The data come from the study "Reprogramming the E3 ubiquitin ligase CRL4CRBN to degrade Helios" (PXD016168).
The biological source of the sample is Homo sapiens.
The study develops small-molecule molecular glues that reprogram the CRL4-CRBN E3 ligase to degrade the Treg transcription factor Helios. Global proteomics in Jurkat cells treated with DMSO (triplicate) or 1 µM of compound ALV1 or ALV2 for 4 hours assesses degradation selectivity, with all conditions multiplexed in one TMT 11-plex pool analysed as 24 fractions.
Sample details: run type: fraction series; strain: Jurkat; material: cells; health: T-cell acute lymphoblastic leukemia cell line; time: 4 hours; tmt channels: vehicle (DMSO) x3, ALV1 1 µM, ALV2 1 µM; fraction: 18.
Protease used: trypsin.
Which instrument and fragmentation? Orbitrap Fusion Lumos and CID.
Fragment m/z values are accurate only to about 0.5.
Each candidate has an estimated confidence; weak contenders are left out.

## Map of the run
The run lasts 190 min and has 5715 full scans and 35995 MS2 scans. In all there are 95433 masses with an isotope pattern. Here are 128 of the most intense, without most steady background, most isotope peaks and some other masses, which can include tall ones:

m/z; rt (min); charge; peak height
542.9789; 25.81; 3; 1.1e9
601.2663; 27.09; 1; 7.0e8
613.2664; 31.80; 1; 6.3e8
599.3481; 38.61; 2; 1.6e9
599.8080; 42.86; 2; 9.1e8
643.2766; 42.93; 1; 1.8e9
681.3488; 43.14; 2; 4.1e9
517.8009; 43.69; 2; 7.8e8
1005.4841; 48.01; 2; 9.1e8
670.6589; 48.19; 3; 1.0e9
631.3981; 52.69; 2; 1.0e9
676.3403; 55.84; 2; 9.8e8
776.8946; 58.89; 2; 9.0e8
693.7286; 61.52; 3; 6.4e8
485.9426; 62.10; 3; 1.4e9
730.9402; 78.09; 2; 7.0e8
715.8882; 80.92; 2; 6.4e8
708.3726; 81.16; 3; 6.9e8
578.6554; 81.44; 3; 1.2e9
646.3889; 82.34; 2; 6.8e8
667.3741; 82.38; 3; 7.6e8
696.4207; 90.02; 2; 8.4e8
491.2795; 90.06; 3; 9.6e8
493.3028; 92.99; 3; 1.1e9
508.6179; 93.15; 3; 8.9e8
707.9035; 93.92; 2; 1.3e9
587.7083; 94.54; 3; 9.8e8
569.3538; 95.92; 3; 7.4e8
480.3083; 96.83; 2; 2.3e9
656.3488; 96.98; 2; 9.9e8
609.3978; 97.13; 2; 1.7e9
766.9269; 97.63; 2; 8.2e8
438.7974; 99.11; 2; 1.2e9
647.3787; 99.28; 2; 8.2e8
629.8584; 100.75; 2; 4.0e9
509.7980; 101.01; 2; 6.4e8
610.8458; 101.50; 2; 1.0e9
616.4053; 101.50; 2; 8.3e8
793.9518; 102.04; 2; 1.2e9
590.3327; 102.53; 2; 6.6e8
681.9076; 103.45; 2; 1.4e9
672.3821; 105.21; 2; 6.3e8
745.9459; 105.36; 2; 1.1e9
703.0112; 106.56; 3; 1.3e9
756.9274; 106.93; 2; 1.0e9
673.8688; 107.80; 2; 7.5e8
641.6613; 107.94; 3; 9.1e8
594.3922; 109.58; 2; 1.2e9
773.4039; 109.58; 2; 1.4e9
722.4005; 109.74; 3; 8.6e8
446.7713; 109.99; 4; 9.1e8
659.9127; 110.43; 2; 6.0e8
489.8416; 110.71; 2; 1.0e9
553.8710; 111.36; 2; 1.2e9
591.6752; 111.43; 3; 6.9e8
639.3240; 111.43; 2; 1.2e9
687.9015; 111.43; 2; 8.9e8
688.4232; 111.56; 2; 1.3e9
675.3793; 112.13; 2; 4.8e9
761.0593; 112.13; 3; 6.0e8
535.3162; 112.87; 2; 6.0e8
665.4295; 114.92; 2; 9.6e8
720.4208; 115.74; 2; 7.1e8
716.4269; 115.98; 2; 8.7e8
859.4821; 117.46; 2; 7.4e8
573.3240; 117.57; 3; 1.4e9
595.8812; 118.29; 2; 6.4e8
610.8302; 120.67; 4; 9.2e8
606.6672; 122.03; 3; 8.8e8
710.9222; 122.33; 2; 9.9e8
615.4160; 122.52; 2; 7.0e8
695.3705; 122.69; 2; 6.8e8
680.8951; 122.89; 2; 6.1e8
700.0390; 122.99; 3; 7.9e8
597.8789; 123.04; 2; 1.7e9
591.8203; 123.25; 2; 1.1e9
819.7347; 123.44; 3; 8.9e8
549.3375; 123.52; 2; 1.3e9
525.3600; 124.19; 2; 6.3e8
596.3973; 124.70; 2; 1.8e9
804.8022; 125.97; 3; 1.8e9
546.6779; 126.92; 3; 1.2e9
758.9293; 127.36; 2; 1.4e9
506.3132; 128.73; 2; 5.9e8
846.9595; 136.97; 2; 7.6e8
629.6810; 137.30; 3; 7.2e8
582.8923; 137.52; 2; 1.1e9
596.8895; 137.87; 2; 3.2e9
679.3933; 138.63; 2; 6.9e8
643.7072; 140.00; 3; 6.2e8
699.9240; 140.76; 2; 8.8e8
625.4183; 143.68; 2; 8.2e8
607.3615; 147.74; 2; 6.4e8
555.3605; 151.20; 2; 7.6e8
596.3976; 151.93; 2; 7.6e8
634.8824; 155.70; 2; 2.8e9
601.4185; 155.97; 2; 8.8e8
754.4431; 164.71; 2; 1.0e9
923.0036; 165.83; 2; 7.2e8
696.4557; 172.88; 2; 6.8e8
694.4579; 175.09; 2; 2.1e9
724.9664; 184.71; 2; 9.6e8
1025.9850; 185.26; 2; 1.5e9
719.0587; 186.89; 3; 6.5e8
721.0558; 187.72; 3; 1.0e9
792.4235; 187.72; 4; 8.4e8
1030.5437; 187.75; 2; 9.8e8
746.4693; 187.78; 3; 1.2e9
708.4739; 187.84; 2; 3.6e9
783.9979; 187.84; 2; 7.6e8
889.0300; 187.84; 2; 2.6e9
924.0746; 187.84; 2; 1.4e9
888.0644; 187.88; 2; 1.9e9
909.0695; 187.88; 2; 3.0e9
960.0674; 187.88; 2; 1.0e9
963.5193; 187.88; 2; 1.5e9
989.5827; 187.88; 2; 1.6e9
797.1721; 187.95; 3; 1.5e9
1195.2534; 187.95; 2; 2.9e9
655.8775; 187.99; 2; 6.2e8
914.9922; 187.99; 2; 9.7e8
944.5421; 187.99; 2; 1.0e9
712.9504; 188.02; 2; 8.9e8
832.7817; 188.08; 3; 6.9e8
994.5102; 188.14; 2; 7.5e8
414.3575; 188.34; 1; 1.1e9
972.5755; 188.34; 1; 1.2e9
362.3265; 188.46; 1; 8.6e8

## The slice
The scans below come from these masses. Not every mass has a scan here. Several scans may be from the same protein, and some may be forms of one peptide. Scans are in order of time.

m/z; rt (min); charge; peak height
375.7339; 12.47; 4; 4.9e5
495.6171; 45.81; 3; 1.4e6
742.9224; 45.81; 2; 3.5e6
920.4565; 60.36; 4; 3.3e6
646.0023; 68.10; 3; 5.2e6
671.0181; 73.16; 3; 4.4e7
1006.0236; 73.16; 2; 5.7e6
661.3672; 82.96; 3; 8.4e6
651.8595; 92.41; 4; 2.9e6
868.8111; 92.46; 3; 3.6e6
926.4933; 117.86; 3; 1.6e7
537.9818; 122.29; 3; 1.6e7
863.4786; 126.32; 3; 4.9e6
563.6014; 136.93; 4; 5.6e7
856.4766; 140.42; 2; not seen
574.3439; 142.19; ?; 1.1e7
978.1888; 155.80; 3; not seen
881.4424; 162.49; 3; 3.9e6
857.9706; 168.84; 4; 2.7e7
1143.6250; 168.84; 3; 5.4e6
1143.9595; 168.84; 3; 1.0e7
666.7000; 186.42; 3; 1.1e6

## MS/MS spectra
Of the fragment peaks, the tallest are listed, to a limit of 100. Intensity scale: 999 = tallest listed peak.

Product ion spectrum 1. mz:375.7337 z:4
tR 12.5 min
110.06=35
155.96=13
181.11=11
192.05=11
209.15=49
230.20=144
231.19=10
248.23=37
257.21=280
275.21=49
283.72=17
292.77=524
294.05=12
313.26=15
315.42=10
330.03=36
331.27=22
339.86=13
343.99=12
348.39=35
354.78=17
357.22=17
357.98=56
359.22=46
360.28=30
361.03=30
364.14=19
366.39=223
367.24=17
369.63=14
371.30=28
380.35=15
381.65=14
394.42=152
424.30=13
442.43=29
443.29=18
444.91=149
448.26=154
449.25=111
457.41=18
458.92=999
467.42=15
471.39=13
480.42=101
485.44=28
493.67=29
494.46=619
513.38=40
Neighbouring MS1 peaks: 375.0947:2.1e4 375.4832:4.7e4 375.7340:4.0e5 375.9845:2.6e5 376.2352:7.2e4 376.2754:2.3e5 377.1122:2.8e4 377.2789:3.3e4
Peak annotations:
y2 +HK(+229.16): 513.38
y2++: 257.21
y3++ +A: 292.77
b3++ +(+229.16)-K(+229.16)AE: 394.42
b4++ +E: 458.92
b5++ +A: 494.46
y6-H2O++: 448.26
Imm-H: 110.06
Sequences that fit:
#1 (+229.16)-K(+229.16)AEEAHK(+229.16), probability 95%

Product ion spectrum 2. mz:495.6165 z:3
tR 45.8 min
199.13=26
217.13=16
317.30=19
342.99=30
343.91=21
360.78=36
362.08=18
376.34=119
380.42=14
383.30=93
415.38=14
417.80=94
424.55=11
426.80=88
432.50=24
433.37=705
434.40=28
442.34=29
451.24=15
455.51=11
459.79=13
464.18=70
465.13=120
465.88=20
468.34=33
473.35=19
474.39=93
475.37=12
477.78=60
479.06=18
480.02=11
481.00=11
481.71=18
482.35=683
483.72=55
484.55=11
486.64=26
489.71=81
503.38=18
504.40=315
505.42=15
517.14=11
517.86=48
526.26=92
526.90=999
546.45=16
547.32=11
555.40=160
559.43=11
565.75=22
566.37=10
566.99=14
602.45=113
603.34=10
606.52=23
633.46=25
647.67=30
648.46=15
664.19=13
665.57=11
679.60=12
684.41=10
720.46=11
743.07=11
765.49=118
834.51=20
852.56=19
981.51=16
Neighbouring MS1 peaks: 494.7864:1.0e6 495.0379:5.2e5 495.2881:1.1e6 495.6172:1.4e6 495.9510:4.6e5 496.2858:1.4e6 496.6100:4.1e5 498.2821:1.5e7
Peak annotations:
y1 +K(+229.16): 376.34
y2 +G: 433.37
y3 +A: 504.40
y4 +E: 633.46
y5++ +S: 360.78
y6++ +Y: 442.34
b4: 602.45
b5 +Y: 765.49
b5++: 383.30
b6++ +S: 426.80
b8++ +EA: 526.90
b9++ +G: 555.40
b6-H2O: 834.51
b6-H2O++: 417.80
b7-H2O++: 482.35
b8-H2O++: 517.86
precursor-H2O+++: 489.71
y2 13C: 434.40
y3 13C: 505.42
b4 13C: 603.34
Sequences that fit:
#1 (+229.16)-SSVVYSEAGK(+229.16), probability 99%

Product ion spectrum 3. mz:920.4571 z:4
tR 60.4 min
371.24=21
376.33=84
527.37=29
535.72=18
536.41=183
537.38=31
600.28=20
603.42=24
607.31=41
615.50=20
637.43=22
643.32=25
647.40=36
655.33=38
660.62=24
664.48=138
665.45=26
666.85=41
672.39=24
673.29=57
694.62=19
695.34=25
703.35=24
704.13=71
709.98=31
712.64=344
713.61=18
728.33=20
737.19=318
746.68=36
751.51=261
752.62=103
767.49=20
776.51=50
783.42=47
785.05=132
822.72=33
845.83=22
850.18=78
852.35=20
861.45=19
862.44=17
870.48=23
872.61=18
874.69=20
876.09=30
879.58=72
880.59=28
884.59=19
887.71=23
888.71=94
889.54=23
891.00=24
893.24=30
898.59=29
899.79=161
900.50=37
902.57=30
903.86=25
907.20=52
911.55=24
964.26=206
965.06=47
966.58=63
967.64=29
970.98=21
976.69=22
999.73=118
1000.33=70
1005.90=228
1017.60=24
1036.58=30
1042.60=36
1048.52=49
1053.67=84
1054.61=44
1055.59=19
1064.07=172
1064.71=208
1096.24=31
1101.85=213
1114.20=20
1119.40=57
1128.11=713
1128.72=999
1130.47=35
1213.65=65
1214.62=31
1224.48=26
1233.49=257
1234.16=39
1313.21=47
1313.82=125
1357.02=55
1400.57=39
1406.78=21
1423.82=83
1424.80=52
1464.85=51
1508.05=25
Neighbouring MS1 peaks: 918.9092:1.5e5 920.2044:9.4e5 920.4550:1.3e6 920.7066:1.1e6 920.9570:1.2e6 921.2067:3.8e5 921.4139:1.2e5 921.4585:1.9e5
Peak annotations:
y1 +K(+229.16): 376.33
y2 +C(+57.02): 536.41
y3 +Q: 664.48
y4 +S: 751.51
y5 +Q: 879.58
y6 +S: 966.58
y7 +S: 1053.67
y7++: 527.37
y8 +C(+57.02): 1213.65
y10 +PL: 1423.82
y10++: 712.64
b4: 603.42
b7 +GPD: 872.61
b10++ +K(+229.16)NE: 737.19
b13++ +PEV: 899.79
b14++ +E: 964.26
b15++ +A: 999.73
b17++ +EQ: 1128.11
b19++ +PL: 1233.49
b20++ +C(+57.02): 1313.21
y3-NH3: 647.40
y7-NH3: 1036.58
y10-NH3: 1406.78
b16++ or y24+++: 1064.07
y2 13C: 537.38
y3 13C: 665.45
y4 13C: 752.62
y5 13C: 880.59
y6 13C: 967.64
y7 13C: 1054.61
y8 13C: 1214.62
y10 13C: 1424.80
Sequences that fit:
#1 (+229.16)-STANGPDK(+229.16)NEPEVEAEQPLC(+57.02)SSQSQC(+57.02)K(+229.16) via the M+1 peak, probability 98%

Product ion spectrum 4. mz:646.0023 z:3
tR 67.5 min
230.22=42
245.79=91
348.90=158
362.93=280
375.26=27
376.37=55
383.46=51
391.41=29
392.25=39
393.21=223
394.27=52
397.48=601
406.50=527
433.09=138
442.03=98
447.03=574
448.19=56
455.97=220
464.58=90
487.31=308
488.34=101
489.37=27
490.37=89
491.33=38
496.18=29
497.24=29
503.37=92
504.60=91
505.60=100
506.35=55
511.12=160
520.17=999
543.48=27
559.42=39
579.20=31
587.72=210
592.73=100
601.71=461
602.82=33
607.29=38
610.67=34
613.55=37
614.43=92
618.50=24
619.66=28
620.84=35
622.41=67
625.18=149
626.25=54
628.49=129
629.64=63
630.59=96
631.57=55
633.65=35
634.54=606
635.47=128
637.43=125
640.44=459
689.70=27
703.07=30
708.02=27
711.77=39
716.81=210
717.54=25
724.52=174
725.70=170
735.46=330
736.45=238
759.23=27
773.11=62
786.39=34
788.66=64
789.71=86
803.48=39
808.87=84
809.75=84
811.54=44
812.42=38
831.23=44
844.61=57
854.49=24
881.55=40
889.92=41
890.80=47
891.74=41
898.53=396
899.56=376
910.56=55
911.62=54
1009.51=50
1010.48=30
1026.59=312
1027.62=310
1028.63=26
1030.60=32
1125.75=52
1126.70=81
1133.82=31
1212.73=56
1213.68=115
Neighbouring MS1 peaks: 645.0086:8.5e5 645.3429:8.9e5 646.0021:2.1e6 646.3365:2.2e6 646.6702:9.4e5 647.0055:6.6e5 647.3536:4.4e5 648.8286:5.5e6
Peak annotations:
y4: 487.31
y5 +F: 634.54
y6 +T: 735.46
y7 +Y: 898.53
y8 +Q: 1026.59
y9 +V: 1125.75
y10 +S: 1212.73
b1 +(+229.16)-Y: 393.21
b2 +P: 490.37
b2++: 245.79
b4 +PH: 724.52
b4++: 362.93
b5 +S: 811.54
b5++: 406.50
b6 +V: 910.56
b6++: 455.97
b7++ +Q: 520.17
b8++ +Y: 601.71
a3: 559.42
precursor-H2O+++: 640.44
b1 13C: 394.27
y4 13C: 488.34
b2 13C: 491.33
y5 13C: 635.47
Sequences that fit:
#1 (+229.16)-YPPHSVQYTFPNTR, probability 99%

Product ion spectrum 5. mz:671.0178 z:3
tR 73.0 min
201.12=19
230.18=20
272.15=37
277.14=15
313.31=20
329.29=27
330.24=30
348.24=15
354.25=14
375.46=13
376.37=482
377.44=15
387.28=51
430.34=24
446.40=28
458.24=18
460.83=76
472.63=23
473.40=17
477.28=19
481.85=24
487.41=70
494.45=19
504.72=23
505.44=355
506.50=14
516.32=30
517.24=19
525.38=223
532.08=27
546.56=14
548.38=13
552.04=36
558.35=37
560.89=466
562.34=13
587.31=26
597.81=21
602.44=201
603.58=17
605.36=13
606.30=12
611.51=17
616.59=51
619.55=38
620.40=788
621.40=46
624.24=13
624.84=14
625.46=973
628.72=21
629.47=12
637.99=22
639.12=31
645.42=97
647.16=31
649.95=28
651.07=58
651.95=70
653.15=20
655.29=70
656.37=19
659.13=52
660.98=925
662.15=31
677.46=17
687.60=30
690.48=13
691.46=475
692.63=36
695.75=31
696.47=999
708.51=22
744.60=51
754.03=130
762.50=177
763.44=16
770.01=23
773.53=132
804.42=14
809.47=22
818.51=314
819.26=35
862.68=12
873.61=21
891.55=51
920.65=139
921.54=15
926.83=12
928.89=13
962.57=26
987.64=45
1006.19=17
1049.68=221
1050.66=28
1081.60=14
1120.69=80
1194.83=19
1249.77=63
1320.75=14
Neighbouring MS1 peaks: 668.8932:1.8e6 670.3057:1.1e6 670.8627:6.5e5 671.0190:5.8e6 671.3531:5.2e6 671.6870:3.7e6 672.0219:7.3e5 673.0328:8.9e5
Peak annotations:
y1 +K(+229.16): 376.37
y2 +E: 505.44
y3 +D: 620.40
y4 +A: 691.46
y5 +A: 762.50
y6 +E: 891.55
y6++: 446.40
y7 +A: 962.57
y7++: 481.85
b1 +(+229.16)-V: 329.29
b2 +T: 430.34
b4 +SQ: 645.42
b5 +Q: 773.53
b6 +F: 920.65
b7 +E: 1049.68
b7++: 525.38
b8 +A: 1120.69
b8++: 560.89
b9 +E: 1249.77
b9++: 625.46
b10 +A: 1320.75
b10++: 660.98
b11++ +A: 696.47
b12++ +D: 754.03
b13++ +E: 818.51
y2-H2O: 487.41
y3-H2O: 602.44
y6-H2O: 873.61
b7-H2O++: 516.32
b10-H2O++: 651.95
b13-H2O++: 809.47
y1 13C: 377.44
y2 13C: 506.50
y3-H2O 13C: 603.58
y3 13C: 621.40
y4 13C: 692.63
y5 13C: 763.44
b6 13C: 921.54
b7 13C: 1050.66
Sequences that fit:
#1 (+229.16)-VTSQQFEAEAADEK(+229.16), probability 99%

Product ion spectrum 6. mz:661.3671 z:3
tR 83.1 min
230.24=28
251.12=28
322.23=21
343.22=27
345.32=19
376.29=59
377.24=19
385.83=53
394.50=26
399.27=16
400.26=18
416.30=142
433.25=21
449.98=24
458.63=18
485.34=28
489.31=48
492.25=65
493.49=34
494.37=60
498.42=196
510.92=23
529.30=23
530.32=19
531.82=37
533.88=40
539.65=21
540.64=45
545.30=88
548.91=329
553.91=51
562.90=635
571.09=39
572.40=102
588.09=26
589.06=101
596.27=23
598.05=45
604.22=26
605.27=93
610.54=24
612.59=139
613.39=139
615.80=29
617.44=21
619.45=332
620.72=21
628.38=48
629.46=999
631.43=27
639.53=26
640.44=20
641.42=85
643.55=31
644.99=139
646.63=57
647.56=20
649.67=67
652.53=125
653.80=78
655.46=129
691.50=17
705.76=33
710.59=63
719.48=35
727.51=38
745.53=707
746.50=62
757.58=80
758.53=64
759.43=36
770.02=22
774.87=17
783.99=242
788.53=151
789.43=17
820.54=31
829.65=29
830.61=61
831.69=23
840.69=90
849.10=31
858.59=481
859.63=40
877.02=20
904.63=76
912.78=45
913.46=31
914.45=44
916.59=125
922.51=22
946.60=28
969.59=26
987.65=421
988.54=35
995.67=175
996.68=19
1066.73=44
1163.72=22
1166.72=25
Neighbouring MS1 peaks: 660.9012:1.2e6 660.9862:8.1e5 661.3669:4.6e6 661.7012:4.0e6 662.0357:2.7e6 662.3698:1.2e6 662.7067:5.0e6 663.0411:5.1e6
Peak annotations:
y3 +LQR: 416.30
y4 +E: 545.30
y6 +SL: 745.53
y7 +L: 858.59
y8 +H: 995.67
y8++: 498.42
y9 +A: 1066.73
y9++: 533.88
y10++ +Q: 598.05
y13++ +QSE: 770.02
y14++ +T: 820.54
b3 +(+229.16)-LTQ: 572.40
b5 +SE: 788.53
b6 +Q: 916.59
b7 +A: 987.65
b7++: 494.37
b8++ +H: 562.90
b9++ +L: 619.45
b11++ +SL: 719.48
b12++ +E: 783.99
b13++ +L: 840.69
b14++ +Q: 904.63
y6-H2O: 727.51
y10-H2O++: 589.06
b7-H2O: 969.59
b4-H2O or y5-NH3: 641.42
precursor-H2O+++: 655.46
y6 13C: 746.50
b5 13C: 789.43
y7 13C: 859.63
b7 13C: 988.54
y8 13C: 996.68
Sequences that fit:
#1 (+229.16)-LTQSEQAHLSLELQR, probability 99%

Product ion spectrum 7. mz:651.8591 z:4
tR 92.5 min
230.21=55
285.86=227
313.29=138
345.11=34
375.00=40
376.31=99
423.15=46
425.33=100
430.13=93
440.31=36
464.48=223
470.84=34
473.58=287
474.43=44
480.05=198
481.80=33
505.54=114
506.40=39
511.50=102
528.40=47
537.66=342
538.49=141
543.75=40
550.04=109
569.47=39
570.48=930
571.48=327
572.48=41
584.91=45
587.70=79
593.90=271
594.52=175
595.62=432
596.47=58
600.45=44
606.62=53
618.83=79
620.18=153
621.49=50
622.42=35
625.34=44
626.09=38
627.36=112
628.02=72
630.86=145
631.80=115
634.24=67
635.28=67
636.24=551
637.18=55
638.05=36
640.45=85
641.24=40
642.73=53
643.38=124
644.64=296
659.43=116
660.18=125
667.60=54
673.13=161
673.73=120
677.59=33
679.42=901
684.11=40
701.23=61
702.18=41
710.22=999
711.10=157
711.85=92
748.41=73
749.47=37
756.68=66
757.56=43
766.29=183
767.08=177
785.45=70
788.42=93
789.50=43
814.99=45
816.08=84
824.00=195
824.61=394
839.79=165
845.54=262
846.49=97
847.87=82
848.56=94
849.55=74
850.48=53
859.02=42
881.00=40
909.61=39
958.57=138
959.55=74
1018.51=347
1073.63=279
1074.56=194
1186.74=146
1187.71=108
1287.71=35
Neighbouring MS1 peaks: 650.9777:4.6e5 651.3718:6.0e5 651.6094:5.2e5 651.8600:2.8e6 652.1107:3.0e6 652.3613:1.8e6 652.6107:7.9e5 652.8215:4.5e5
Peak annotations:
y1 +K(+229.16): 376.31
y3 +PP: 570.48
y3++: 285.86
y4++ +K(+229.16): 464.48
y6++ +DM(+15.99): 595.62
y8++ +TQ: 710.22
y9+++ +I: 511.50
y10++ +D: 824.00
y10+++: 550.04
b5: 659.43
b6 +E: 788.42
b7 +G: 845.54
b8 +L: 958.57
b9 +D: 1073.63
b9++: 537.66
b10 +I: 1186.74
b10++: 593.90
b11 +T: 1287.71
b11++: 644.64
b14++ +QDM(+15.99): 839.79
b15++ +K(+229.16): 1018.51
b10-H2O++: 584.91
b13++ or y9++: 766.29
y3 13C: 571.48
b6 13C: 789.50
b7 13C: 846.49
b8 13C: 959.55
b9 13C: 1074.56
b10 13C: 1187.71
Sequences that fit:
#1 (+229.16)-SLGGDEGLDITQDM(+15.99)K(+229.16)PPK(+229.16), probability 99%

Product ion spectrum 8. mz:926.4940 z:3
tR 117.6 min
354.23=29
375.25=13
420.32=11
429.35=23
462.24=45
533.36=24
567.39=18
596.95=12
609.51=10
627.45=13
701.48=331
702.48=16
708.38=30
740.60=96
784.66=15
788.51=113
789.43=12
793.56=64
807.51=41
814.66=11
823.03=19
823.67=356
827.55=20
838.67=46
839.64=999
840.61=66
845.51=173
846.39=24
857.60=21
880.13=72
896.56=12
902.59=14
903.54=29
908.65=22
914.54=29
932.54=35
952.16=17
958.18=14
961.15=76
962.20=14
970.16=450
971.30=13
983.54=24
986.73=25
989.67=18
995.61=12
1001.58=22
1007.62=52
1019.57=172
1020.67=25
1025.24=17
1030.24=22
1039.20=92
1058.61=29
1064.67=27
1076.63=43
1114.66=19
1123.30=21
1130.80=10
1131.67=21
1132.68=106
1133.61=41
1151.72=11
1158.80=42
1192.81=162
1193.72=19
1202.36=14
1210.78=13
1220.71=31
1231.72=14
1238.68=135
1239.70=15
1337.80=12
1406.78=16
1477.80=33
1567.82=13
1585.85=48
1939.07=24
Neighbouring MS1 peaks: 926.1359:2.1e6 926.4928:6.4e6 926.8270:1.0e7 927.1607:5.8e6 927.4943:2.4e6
Peak annotations:
y4: 462.24
y5 +A: 533.36
y7 +PA: 701.48
y8 +S: 788.51
y9 +G: 845.51
y10 +S: 932.54
y11 +S: 1019.57
y12 +L: 1132.68
y13 +V: 1231.72
y16 +PEQ: 1585.85
y16++: 793.56
y17++ +Q: 857.60
y19 +PQ: 1939.07
y19++: 970.16
b3 +(+229.16)-GAA: 429.35
b5 +PT: 627.45
b6 +L: 740.60
b7 +V: 839.64
b9 +PQ: 1064.67
b10 +Q: 1192.81
b14++: 823.67
b15++ +L: 880.13
b19++: 1039.20
b21++ +PA: 1123.30
b22++ +A: 1158.80
y11-H2O: 1001.58
y19-H2O++: 961.15
b18-H2O++: 986.73
b19-H2O++: 1030.24
a8: 908.65
y7 13C: 702.48
y8 13C: 789.43
b7 13C: 840.61
y9 13C: 846.39
y11 13C: 1020.67
y12 13C: 1133.61
b10 13C: 1193.72
Sequences that fit:
#1 (+229.16)-GAAPTLVPQQPEQVLSSGSPAASEAR, probability 99%

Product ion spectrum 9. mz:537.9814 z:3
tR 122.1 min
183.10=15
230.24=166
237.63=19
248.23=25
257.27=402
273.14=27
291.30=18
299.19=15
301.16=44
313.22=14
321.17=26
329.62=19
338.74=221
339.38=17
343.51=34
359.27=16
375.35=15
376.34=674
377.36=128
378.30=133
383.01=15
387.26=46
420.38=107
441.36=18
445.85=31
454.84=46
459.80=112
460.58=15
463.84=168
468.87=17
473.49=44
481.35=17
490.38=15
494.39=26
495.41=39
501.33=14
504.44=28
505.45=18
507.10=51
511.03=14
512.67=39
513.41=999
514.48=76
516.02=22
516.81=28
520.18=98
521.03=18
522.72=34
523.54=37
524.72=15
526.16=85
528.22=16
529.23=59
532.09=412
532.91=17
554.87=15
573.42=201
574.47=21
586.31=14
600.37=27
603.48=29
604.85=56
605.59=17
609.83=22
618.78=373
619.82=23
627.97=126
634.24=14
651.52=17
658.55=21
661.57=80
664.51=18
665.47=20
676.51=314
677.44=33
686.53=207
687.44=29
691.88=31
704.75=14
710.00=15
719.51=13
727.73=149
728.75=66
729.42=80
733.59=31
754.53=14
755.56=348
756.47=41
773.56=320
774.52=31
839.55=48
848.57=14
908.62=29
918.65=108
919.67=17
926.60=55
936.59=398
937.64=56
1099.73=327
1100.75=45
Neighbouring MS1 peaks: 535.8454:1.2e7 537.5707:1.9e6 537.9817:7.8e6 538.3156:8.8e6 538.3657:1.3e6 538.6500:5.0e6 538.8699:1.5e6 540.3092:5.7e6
Peak annotations:
y1 +K(+229.16): 376.34
y2 +H: 513.41
y2++: 257.27
y3 +Y: 676.51
y3++: 338.74
y4 +Y: 839.55
y4++: 420.38
y5 +S: 926.60
y5++: 463.84
y6++ +L: 520.18
b3 +(+229.16)-FPV: 573.42
b4 +L: 686.53
b5 +S: 773.56
b6 +Y: 936.59
b7 +Y: 1099.73
y2-H2O: 495.41
b5-H2O: 755.56
b5-H2O++: 378.30
b6-H2O: 918.65
b6-H2O++: 459.80
b8++ or y8++: 618.78
precursor-H2O+++: 532.09
y2 13C: 514.48
b3 13C: 574.47
y3 13C: 677.44
b4 13C: 687.44
b5-H2O 13C: 756.47
b5 13C: 774.52
b6-H2O 13C: 919.67
b6 13C: 937.64
b7 13C: 1100.75
Sequences that fit:
#1 (+229.16)-FPVLSYYHK(+229.16), probability 99%

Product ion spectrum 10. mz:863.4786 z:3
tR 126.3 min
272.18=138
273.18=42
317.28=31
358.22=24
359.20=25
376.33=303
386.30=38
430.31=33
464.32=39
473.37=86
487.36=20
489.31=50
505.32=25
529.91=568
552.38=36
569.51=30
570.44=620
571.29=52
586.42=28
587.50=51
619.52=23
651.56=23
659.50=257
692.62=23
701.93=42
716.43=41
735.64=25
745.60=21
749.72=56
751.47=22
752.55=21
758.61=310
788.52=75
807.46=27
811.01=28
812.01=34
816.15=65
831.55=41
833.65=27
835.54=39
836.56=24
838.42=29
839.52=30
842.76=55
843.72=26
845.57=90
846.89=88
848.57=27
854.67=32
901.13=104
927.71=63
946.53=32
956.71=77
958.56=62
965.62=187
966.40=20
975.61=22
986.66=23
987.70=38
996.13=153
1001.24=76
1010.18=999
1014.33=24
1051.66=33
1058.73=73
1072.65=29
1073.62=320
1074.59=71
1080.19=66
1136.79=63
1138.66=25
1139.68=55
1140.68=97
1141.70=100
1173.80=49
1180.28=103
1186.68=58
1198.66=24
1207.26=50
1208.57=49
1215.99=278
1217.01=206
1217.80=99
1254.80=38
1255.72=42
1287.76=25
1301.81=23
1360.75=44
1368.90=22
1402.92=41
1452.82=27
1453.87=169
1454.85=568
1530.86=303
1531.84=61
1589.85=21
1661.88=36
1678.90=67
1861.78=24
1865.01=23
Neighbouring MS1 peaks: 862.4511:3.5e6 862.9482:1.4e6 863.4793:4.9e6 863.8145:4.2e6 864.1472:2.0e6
Compared with scan 7, this peptide measures about 15.99 Da lighter. Recurring here: scan 7's b6, b7, b8, b9, b10, b11, y1 and y3. Shifted by that mass, divided by the ion's charge: that scan's b14++ to 831.55, b15++ to 1010.18, y10++ to 816.15.
Peak annotations:
y1 +K(+229.16): 376.33
y2 +P: 473.37
y3 +P: 570.44
y4 +K(+229.16): 927.71
y5++ +M: 529.91
y6 +D: 1173.80
y7 +Q: 1301.81
y8 +T: 1402.92
y9++ +I: 758.61
y10++ +D: 816.15
y12++ +GL: 901.13
y13++ +E: 965.62
y15++ +GD: 1051.66
y16++ +G: 1080.19
y17++ +L: 1136.79
b1 +(+229.16)-S: 317.28
b2 +L: 430.31
b3 +G: 487.36
b5 +GD: 659.50
b6 +E: 788.52
b7 +G: 845.57
b8 +L: 958.56
b9 +D: 1073.62
b10 +I: 1186.68
b11 +T: 1287.76
b13 +QD: 1530.86
b14 +M: 1661.88
b14++: 831.55
b15++ +K(+229.16): 1010.18
y3 13C: 571.29
b9 13C: 1074.59
b13 13C: 1531.84
Sequences that fit:
#1 (+229.16)-SLGGDEGLDITQDMK(+229.16)PPK(+229.16), probability 99%

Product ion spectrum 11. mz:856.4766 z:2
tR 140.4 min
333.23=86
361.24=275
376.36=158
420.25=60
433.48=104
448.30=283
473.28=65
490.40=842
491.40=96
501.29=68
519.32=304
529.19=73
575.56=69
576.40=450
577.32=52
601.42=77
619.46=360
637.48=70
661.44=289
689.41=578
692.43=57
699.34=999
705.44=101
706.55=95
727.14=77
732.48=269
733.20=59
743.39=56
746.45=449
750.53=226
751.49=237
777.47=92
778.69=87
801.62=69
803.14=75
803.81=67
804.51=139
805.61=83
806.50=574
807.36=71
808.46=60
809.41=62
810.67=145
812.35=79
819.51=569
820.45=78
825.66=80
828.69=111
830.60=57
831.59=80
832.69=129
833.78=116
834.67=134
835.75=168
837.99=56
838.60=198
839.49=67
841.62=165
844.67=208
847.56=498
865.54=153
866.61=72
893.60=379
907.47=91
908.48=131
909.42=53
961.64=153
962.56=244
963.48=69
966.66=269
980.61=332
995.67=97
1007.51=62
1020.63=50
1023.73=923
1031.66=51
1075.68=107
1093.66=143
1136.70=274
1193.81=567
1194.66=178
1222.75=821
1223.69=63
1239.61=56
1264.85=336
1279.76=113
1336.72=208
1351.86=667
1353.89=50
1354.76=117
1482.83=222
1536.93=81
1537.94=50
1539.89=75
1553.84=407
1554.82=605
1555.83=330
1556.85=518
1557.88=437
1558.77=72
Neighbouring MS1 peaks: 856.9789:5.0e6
Peak annotations:
y1 +K(+229.16): 376.36
y2 +G: 433.48
y3 +G: 490.40
y4 +E: 619.46
y5 +L: 732.48
y6 +S: 819.51
y7 +F: 966.66
y8 +G: 1023.73
y9 +L: 1136.70
y10 +G: 1193.81
y11 +A: 1264.85
y12 +S: 1351.86
b1 +(+229.16)-M: 361.24
b2 +S: 448.30
b3 +A: 519.32
b4 +G: 576.40
b5 +L: 689.41
b6 +G: 746.45
b7 +F: 893.60
b8 +S: 980.61
b9 +L: 1093.66
b10 +E: 1222.75
b11 +G: 1279.76
b12 +G: 1336.72
y4-H2O: 601.42
y6-H2O: 801.62
b3-H2O: 501.29
b8-H2O: 962.56
b9-H2O: 1075.68
a1: 333.23
a2: 420.25
a5: 661.44
a7: 865.54
precursor-H2O++: 847.56
b4 13C: 577.32
y6 13C: 820.45
b8-H2O 13C: 963.48
y10 13C: 1194.66
b10 13C: 1223.69
Sequences that fit:
#1 (+229.16)-MSAGLGFSLEGGK(+229.16), probability 99%

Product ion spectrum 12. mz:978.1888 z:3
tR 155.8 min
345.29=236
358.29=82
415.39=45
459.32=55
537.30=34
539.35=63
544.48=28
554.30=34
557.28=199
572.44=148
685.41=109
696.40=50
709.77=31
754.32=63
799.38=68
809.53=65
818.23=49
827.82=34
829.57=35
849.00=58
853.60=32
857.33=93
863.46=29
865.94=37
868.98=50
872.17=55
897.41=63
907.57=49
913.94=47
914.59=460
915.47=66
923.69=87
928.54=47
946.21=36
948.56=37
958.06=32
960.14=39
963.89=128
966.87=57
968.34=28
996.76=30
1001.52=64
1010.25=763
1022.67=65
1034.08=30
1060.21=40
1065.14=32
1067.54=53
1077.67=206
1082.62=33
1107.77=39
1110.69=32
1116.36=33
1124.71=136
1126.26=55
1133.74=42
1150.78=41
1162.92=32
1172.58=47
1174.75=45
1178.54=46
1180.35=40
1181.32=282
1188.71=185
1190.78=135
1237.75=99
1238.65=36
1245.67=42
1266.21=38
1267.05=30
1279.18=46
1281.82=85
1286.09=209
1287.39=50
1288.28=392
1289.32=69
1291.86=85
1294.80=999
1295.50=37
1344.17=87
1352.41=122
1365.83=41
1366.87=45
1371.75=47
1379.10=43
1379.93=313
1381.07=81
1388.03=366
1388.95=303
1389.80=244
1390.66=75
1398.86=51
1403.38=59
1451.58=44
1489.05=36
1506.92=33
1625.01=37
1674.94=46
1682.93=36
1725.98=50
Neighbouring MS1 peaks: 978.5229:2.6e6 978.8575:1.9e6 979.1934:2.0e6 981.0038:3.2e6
Peak annotations:
y3 +VAR: 345.29
y5 +PD: 557.28
y15++: 872.17
y16++ +I: 928.54
y17++ +Y: 1010.25
y19++ +ND: 1124.71
y20++ +L: 1181.32
y22++ +TI: 1288.28
b1 +(+229.16)-Q: 358.29
b2 +T: 459.32
b3 +I: 572.44
b4 +L: 685.41
b6 +ND: 914.59
b7 +Y: 1077.67
b8 +I: 1190.78
b9 +T: 1291.86
b11 +SQ: 1506.92
b17++: 1110.69
b18++ +R: 1188.71
b20++ +PD: 1294.80
b21++ +V: 1344.17
b22++ +A: 1379.93
y9-NH3: 1022.67
y11-NH3: 1281.82
y15-NH3: 1725.98
a3: 544.48
b20-H2O++ or b20-NH3++: 1286.09
b6 13C: 915.47
Sequences that fit:
#1 (+229.16)-QTILNDYITSQQMQVNLRPDVAR, probability 99%

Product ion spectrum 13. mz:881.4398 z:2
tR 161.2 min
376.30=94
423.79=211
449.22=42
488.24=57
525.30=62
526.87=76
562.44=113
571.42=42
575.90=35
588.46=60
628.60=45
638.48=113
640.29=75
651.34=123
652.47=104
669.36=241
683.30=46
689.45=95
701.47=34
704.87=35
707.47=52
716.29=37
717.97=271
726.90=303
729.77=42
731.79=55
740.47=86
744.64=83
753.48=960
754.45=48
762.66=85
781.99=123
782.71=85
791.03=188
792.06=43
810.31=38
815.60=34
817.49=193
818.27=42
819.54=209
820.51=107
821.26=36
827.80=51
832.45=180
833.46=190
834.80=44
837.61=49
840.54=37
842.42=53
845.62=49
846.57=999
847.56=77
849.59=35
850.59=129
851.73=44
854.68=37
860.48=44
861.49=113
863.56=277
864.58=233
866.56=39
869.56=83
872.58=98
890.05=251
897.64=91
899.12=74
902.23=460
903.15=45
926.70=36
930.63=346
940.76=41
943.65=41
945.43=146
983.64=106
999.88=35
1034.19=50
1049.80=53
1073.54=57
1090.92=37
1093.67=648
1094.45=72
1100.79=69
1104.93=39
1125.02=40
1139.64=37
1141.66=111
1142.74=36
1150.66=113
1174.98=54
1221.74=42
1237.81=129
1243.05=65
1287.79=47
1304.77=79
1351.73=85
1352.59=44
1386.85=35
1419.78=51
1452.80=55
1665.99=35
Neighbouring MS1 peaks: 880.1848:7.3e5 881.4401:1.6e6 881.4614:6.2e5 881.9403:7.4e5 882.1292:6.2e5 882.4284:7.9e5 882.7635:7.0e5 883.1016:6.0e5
Peak annotations:
y5: 525.30
y7 +GS: 669.36
y8 +Y: 832.45
y9 +L: 945.43
y10 +Q: 1073.54
y12 +LT: 1287.79
b3 +(+229.16)-MNL: 588.46
b4 +T: 689.45
b5 +Q: 817.49
b6 +L: 930.63
b7 +Y: 1093.67
b8 +G: 1150.66
b9 +S: 1237.81
b10 +N: 1351.73
b11 +T: 1452.80
y7-H2O: 651.34
b3-NH3: 571.42
precursor-H2O++: 872.58
b10 13C: 1352.59
Sequences that fit:
#1 (+229.16)-MNLTQLYGSNTAGY, probability 99%

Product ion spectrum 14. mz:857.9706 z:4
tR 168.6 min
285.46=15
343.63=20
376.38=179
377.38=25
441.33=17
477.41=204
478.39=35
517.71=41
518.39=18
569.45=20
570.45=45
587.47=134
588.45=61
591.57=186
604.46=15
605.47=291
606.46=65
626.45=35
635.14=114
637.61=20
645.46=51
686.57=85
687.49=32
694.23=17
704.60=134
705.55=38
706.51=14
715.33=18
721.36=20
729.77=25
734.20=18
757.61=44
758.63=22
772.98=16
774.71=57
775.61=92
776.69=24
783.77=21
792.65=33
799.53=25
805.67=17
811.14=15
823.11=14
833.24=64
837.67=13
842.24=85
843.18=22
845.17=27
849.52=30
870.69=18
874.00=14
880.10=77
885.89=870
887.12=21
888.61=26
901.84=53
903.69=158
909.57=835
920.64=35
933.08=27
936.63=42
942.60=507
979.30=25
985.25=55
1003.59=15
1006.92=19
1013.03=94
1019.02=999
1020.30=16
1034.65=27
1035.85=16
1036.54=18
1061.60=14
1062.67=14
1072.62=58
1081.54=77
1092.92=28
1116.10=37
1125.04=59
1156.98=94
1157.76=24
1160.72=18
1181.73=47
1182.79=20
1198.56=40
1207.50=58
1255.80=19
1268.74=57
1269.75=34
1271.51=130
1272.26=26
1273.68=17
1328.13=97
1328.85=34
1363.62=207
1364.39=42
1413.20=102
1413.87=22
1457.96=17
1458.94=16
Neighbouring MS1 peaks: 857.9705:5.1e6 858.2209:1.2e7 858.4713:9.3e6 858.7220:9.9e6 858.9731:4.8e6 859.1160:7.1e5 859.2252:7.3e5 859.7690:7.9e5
Peak annotations:
y1 +K(+229.16): 376.38
y2 +T: 477.41
y3 +Q: 605.47
y4 +V: 704.60
y5 +A: 775.61
y6 +L: 888.61
b4: 645.46
b5 +F: 792.65
b6 +Q: 920.64
b7 +N: 1034.65
b8 +F: 1181.73
b8++: 591.57
b9 +S: 1268.74
b9++: 635.14
b19++: 1156.98
b21++ +TQ: 1271.51
b22++ +L: 1328.13
b23++ +A: 1363.62
b24++ +V: 1413.20
y3-H2O: 587.47
y4-H2O: 686.57
y1 13C: 377.38
y2 13C: 478.39
y3 13C: 606.46
y4 13C: 705.55
y5 13C: 776.69
b8 13C: 1182.79
b9 13C: 1269.75
Sequences that fit:
#1 (+229.16)-TSVQFQNFSPTVVHPGDLQTQLAVQTK(+229.16), probability 99%

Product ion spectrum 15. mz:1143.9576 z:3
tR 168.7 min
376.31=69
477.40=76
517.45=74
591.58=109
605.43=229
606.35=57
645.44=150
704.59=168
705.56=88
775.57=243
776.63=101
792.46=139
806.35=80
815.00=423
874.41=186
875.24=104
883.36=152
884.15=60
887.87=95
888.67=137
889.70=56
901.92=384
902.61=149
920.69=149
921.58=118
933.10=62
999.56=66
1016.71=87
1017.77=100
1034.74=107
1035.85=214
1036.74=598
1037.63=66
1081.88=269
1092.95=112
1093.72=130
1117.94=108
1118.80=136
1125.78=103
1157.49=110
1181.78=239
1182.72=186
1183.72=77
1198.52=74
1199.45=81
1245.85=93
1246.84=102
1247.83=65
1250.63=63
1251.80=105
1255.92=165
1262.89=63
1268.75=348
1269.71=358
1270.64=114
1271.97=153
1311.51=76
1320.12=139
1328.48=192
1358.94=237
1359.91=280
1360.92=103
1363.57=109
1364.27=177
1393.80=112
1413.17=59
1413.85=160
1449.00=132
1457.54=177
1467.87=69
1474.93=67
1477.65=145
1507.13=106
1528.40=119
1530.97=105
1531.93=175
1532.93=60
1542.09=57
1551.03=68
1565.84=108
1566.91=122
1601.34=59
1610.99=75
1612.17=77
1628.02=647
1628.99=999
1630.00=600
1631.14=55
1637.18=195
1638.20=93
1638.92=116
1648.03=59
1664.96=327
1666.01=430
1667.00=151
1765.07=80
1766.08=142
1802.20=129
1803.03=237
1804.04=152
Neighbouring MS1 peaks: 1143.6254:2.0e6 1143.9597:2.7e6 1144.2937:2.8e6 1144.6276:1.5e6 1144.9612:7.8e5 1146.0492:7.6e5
Peak annotations:
y1 +K(+229.16): 376.31
y2 +T: 477.40
y3 +Q: 605.43
y4 +V: 704.59
y5 +A: 775.57
y6 +L: 888.67
y7 +Q(+0.98): 1017.77
y8 +T: 1118.80
y9 +Q: 1246.84
y10 +L: 1359.91
y11 +D: 1474.93
y12 +G: 1531.93
y13 +P: 1628.99
y13++: 815.00
y14 +H: 1766.08
y15++ +V: 933.10
y18++ +PTV: 1081.88
y21++ +NFS: 1255.92
y24++ +QFQ: 1457.54
y25++ +V: 1507.13
b3 +(+229.16)-TSV: 517.45
b4 +Q: 645.44
b5 +F: 792.46
b6 +Q: 920.69
b7 +N: 1034.74
b8 +F: 1181.78
b9 +S: 1268.75
b12 +PTV: 1565.84
b13 +V: 1664.96
b14++ +H: 901.92
b18++: 1092.95
b21++ +QTQ(+0.98): 1271.97
b22++ +L: 1328.48
b24++ +AV: 1413.17
b25++ +Q: 1477.65
y13-H2O: 1610.99
b6-H2O: 902.61
b7-H2O: 1016.71
b9-H2O: 1250.63
b13-NH3: 1648.03
b21-H2O++: 1262.89
y3 13C: 606.35
y4 13C: 705.56
y5 13C: 776.63
y6 13C: 889.70
b8 13C: 1182.72
y9 13C: 1247.83
y10 13C: 1360.92
y12 13C: 1532.93
b12 13C: 1566.91
y13-H2O 13C: 1612.17
y13 13C: 1630.00
Sequences that fit:
#1 (+229.16)-TSVQFQNFSPTVVHPGDLQTQ(+0.98)LAVQTK(+229.16), probability 45%
#2 (+229.16)-TSVQFQNFSPTVVHPGDLQ(+0.98)TQLAVQTK(+229.16), probability 45%

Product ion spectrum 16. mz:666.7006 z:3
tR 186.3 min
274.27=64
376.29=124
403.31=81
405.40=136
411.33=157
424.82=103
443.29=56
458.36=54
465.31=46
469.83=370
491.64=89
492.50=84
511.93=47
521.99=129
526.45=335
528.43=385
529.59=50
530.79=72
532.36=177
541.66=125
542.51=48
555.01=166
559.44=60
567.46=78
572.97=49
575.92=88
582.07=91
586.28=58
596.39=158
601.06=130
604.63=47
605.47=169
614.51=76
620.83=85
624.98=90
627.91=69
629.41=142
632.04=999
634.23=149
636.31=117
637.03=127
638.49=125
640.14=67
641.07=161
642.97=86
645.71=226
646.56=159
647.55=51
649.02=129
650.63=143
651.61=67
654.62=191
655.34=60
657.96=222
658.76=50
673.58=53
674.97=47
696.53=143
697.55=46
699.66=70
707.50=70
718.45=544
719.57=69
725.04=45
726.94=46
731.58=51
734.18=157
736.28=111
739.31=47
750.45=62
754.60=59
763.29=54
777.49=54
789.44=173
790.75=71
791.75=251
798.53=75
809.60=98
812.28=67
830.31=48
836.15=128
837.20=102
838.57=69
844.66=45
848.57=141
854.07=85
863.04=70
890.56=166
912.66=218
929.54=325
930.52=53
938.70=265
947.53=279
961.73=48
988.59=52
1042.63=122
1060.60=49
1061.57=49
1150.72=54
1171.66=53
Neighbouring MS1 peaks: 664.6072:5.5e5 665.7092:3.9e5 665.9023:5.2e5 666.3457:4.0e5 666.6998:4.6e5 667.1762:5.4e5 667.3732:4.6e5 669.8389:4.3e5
Peak annotations:
y2 +VR: 274.27
y3 +E: 403.31
y4 +E: 532.36
y5 +W: 718.45
y6 +A: 789.44
y7 +T: 890.56
y8 +G: 947.53
y9 +L: 1060.60
y13++: 736.28
b3 +(+229.16)-QAV: 528.43
b5 +PA: 696.53
b6 +L: 809.60
b7 +E: 938.70
b7++: 469.83
b8++ +L: 526.45
b9++ +G: 555.01
b10++ +T: 605.47
b11++ +A: 641.07
b12++ +W: 734.18
b13++ +E: 798.53
b14++ +E: 863.04
b15++ +V: 912.66
y9-H2O: 1042.63
y9-H2O++: 521.99
y10-H2O: 1171.66
b2-H2O: 411.33
b11-H2O++: 632.04
b14-H2O++: 854.07
b3 13C: 529.59
b5 13C: 697.55
y5 13C: 719.57
Sequences that fit:
#1 (+229.16)-QAVPALELGTAWEEVR, probability 99%

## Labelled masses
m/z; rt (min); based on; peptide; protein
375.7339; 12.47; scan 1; (+229.16)-K(+229.16)AEEAHK(+229.16); NCOR1
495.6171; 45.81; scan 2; (+229.16)-SSVVYSEAGK(+229.16); NCOR1
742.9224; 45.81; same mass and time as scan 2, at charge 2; (+229.16)-SSVVYSEAGK(+229.16); NCOR1
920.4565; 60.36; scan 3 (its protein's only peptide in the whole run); (+229.16)-STANGPDK(+229.16)NEPEVEAEQPLC(+57.02)SSQSQC(+57.02)K(+229.16) via the M+1 peak; GEMIN5 (rests on one peptide)
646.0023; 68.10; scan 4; (+229.16)-YPPHSVQYTFPNTR; NCOR1
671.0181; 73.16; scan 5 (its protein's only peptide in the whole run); (+229.16)-VTSQQFEAEAADEK(+229.16); TTC33 (rests on one peptide)
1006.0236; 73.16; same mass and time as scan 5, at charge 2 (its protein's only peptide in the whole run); (+229.16)-VTSQQFEAEAADEK(+229.16); TTC33 (rests on one peptide)
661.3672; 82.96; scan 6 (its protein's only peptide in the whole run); (+229.16)-LTQSEQAHLSLELQR; NRBF2 (rests on one peptide)
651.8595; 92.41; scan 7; (+229.16)-SLGGDEGLDITQDM(+15.99)K(+229.16)PPK(+229.16); GINS1
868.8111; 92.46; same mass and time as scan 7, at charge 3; (+229.16)-SLGGDEGLDITQDM(+15.99)K(+229.16)PPK(+229.16); GINS1
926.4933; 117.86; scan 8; (+229.16)-GAAPTLVPQQPEQVLSSGSPAASEAR; IL16
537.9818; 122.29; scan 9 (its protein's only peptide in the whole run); (+229.16)-FPVLSYYHK(+229.16); MTMR9 (rests on one peptide)
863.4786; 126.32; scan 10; (+229.16)-SLGGDEGLDITQDMK(+229.16)PPK(+229.16); GINS1
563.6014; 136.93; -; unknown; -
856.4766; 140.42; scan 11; (+229.16)-MSAGLGFSLEGGK(+229.16); IL16
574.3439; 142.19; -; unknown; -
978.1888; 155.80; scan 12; (+229.16)-QTILNDYITSQQMQVNLRPDVAR; NCOR1
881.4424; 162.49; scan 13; (+229.16)-MNLTQLYGSNTAGY; NUP160
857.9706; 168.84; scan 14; (+229.16)-TSVQFQNFSPTVVHPGDLQTQLAVQTK(+229.16); AP2A1
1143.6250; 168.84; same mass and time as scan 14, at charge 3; (+229.16)-TSVQFQNFSPTVVHPGDLQTQLAVQTK(+229.16); AP2A1
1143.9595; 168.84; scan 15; (+229.16)-TSVQFQNFSPTVVHPGDLQTQ(+0.98)LAVQTK(+229.16) (site uncertain); AP2A1
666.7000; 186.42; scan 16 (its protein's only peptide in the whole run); (+229.16)-QAVPALELGTAWEEVR; PRPF40B (rests on one peptide)

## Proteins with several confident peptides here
- Scans 1, 2, 4 and 12: 4 peptides of Nuclear receptor corepressor 1 (NCOR1, O75376). These scans cover residues 20-33, 246-252, 1611-1633 and 1896-1905 of its 2440 residues.
- Scans 8 and 11: 2 peptides of Pro-interleukin-16 (IL16, Q14005). These scans cover residues 890-915 and 1240-1252 of its 1332 residues.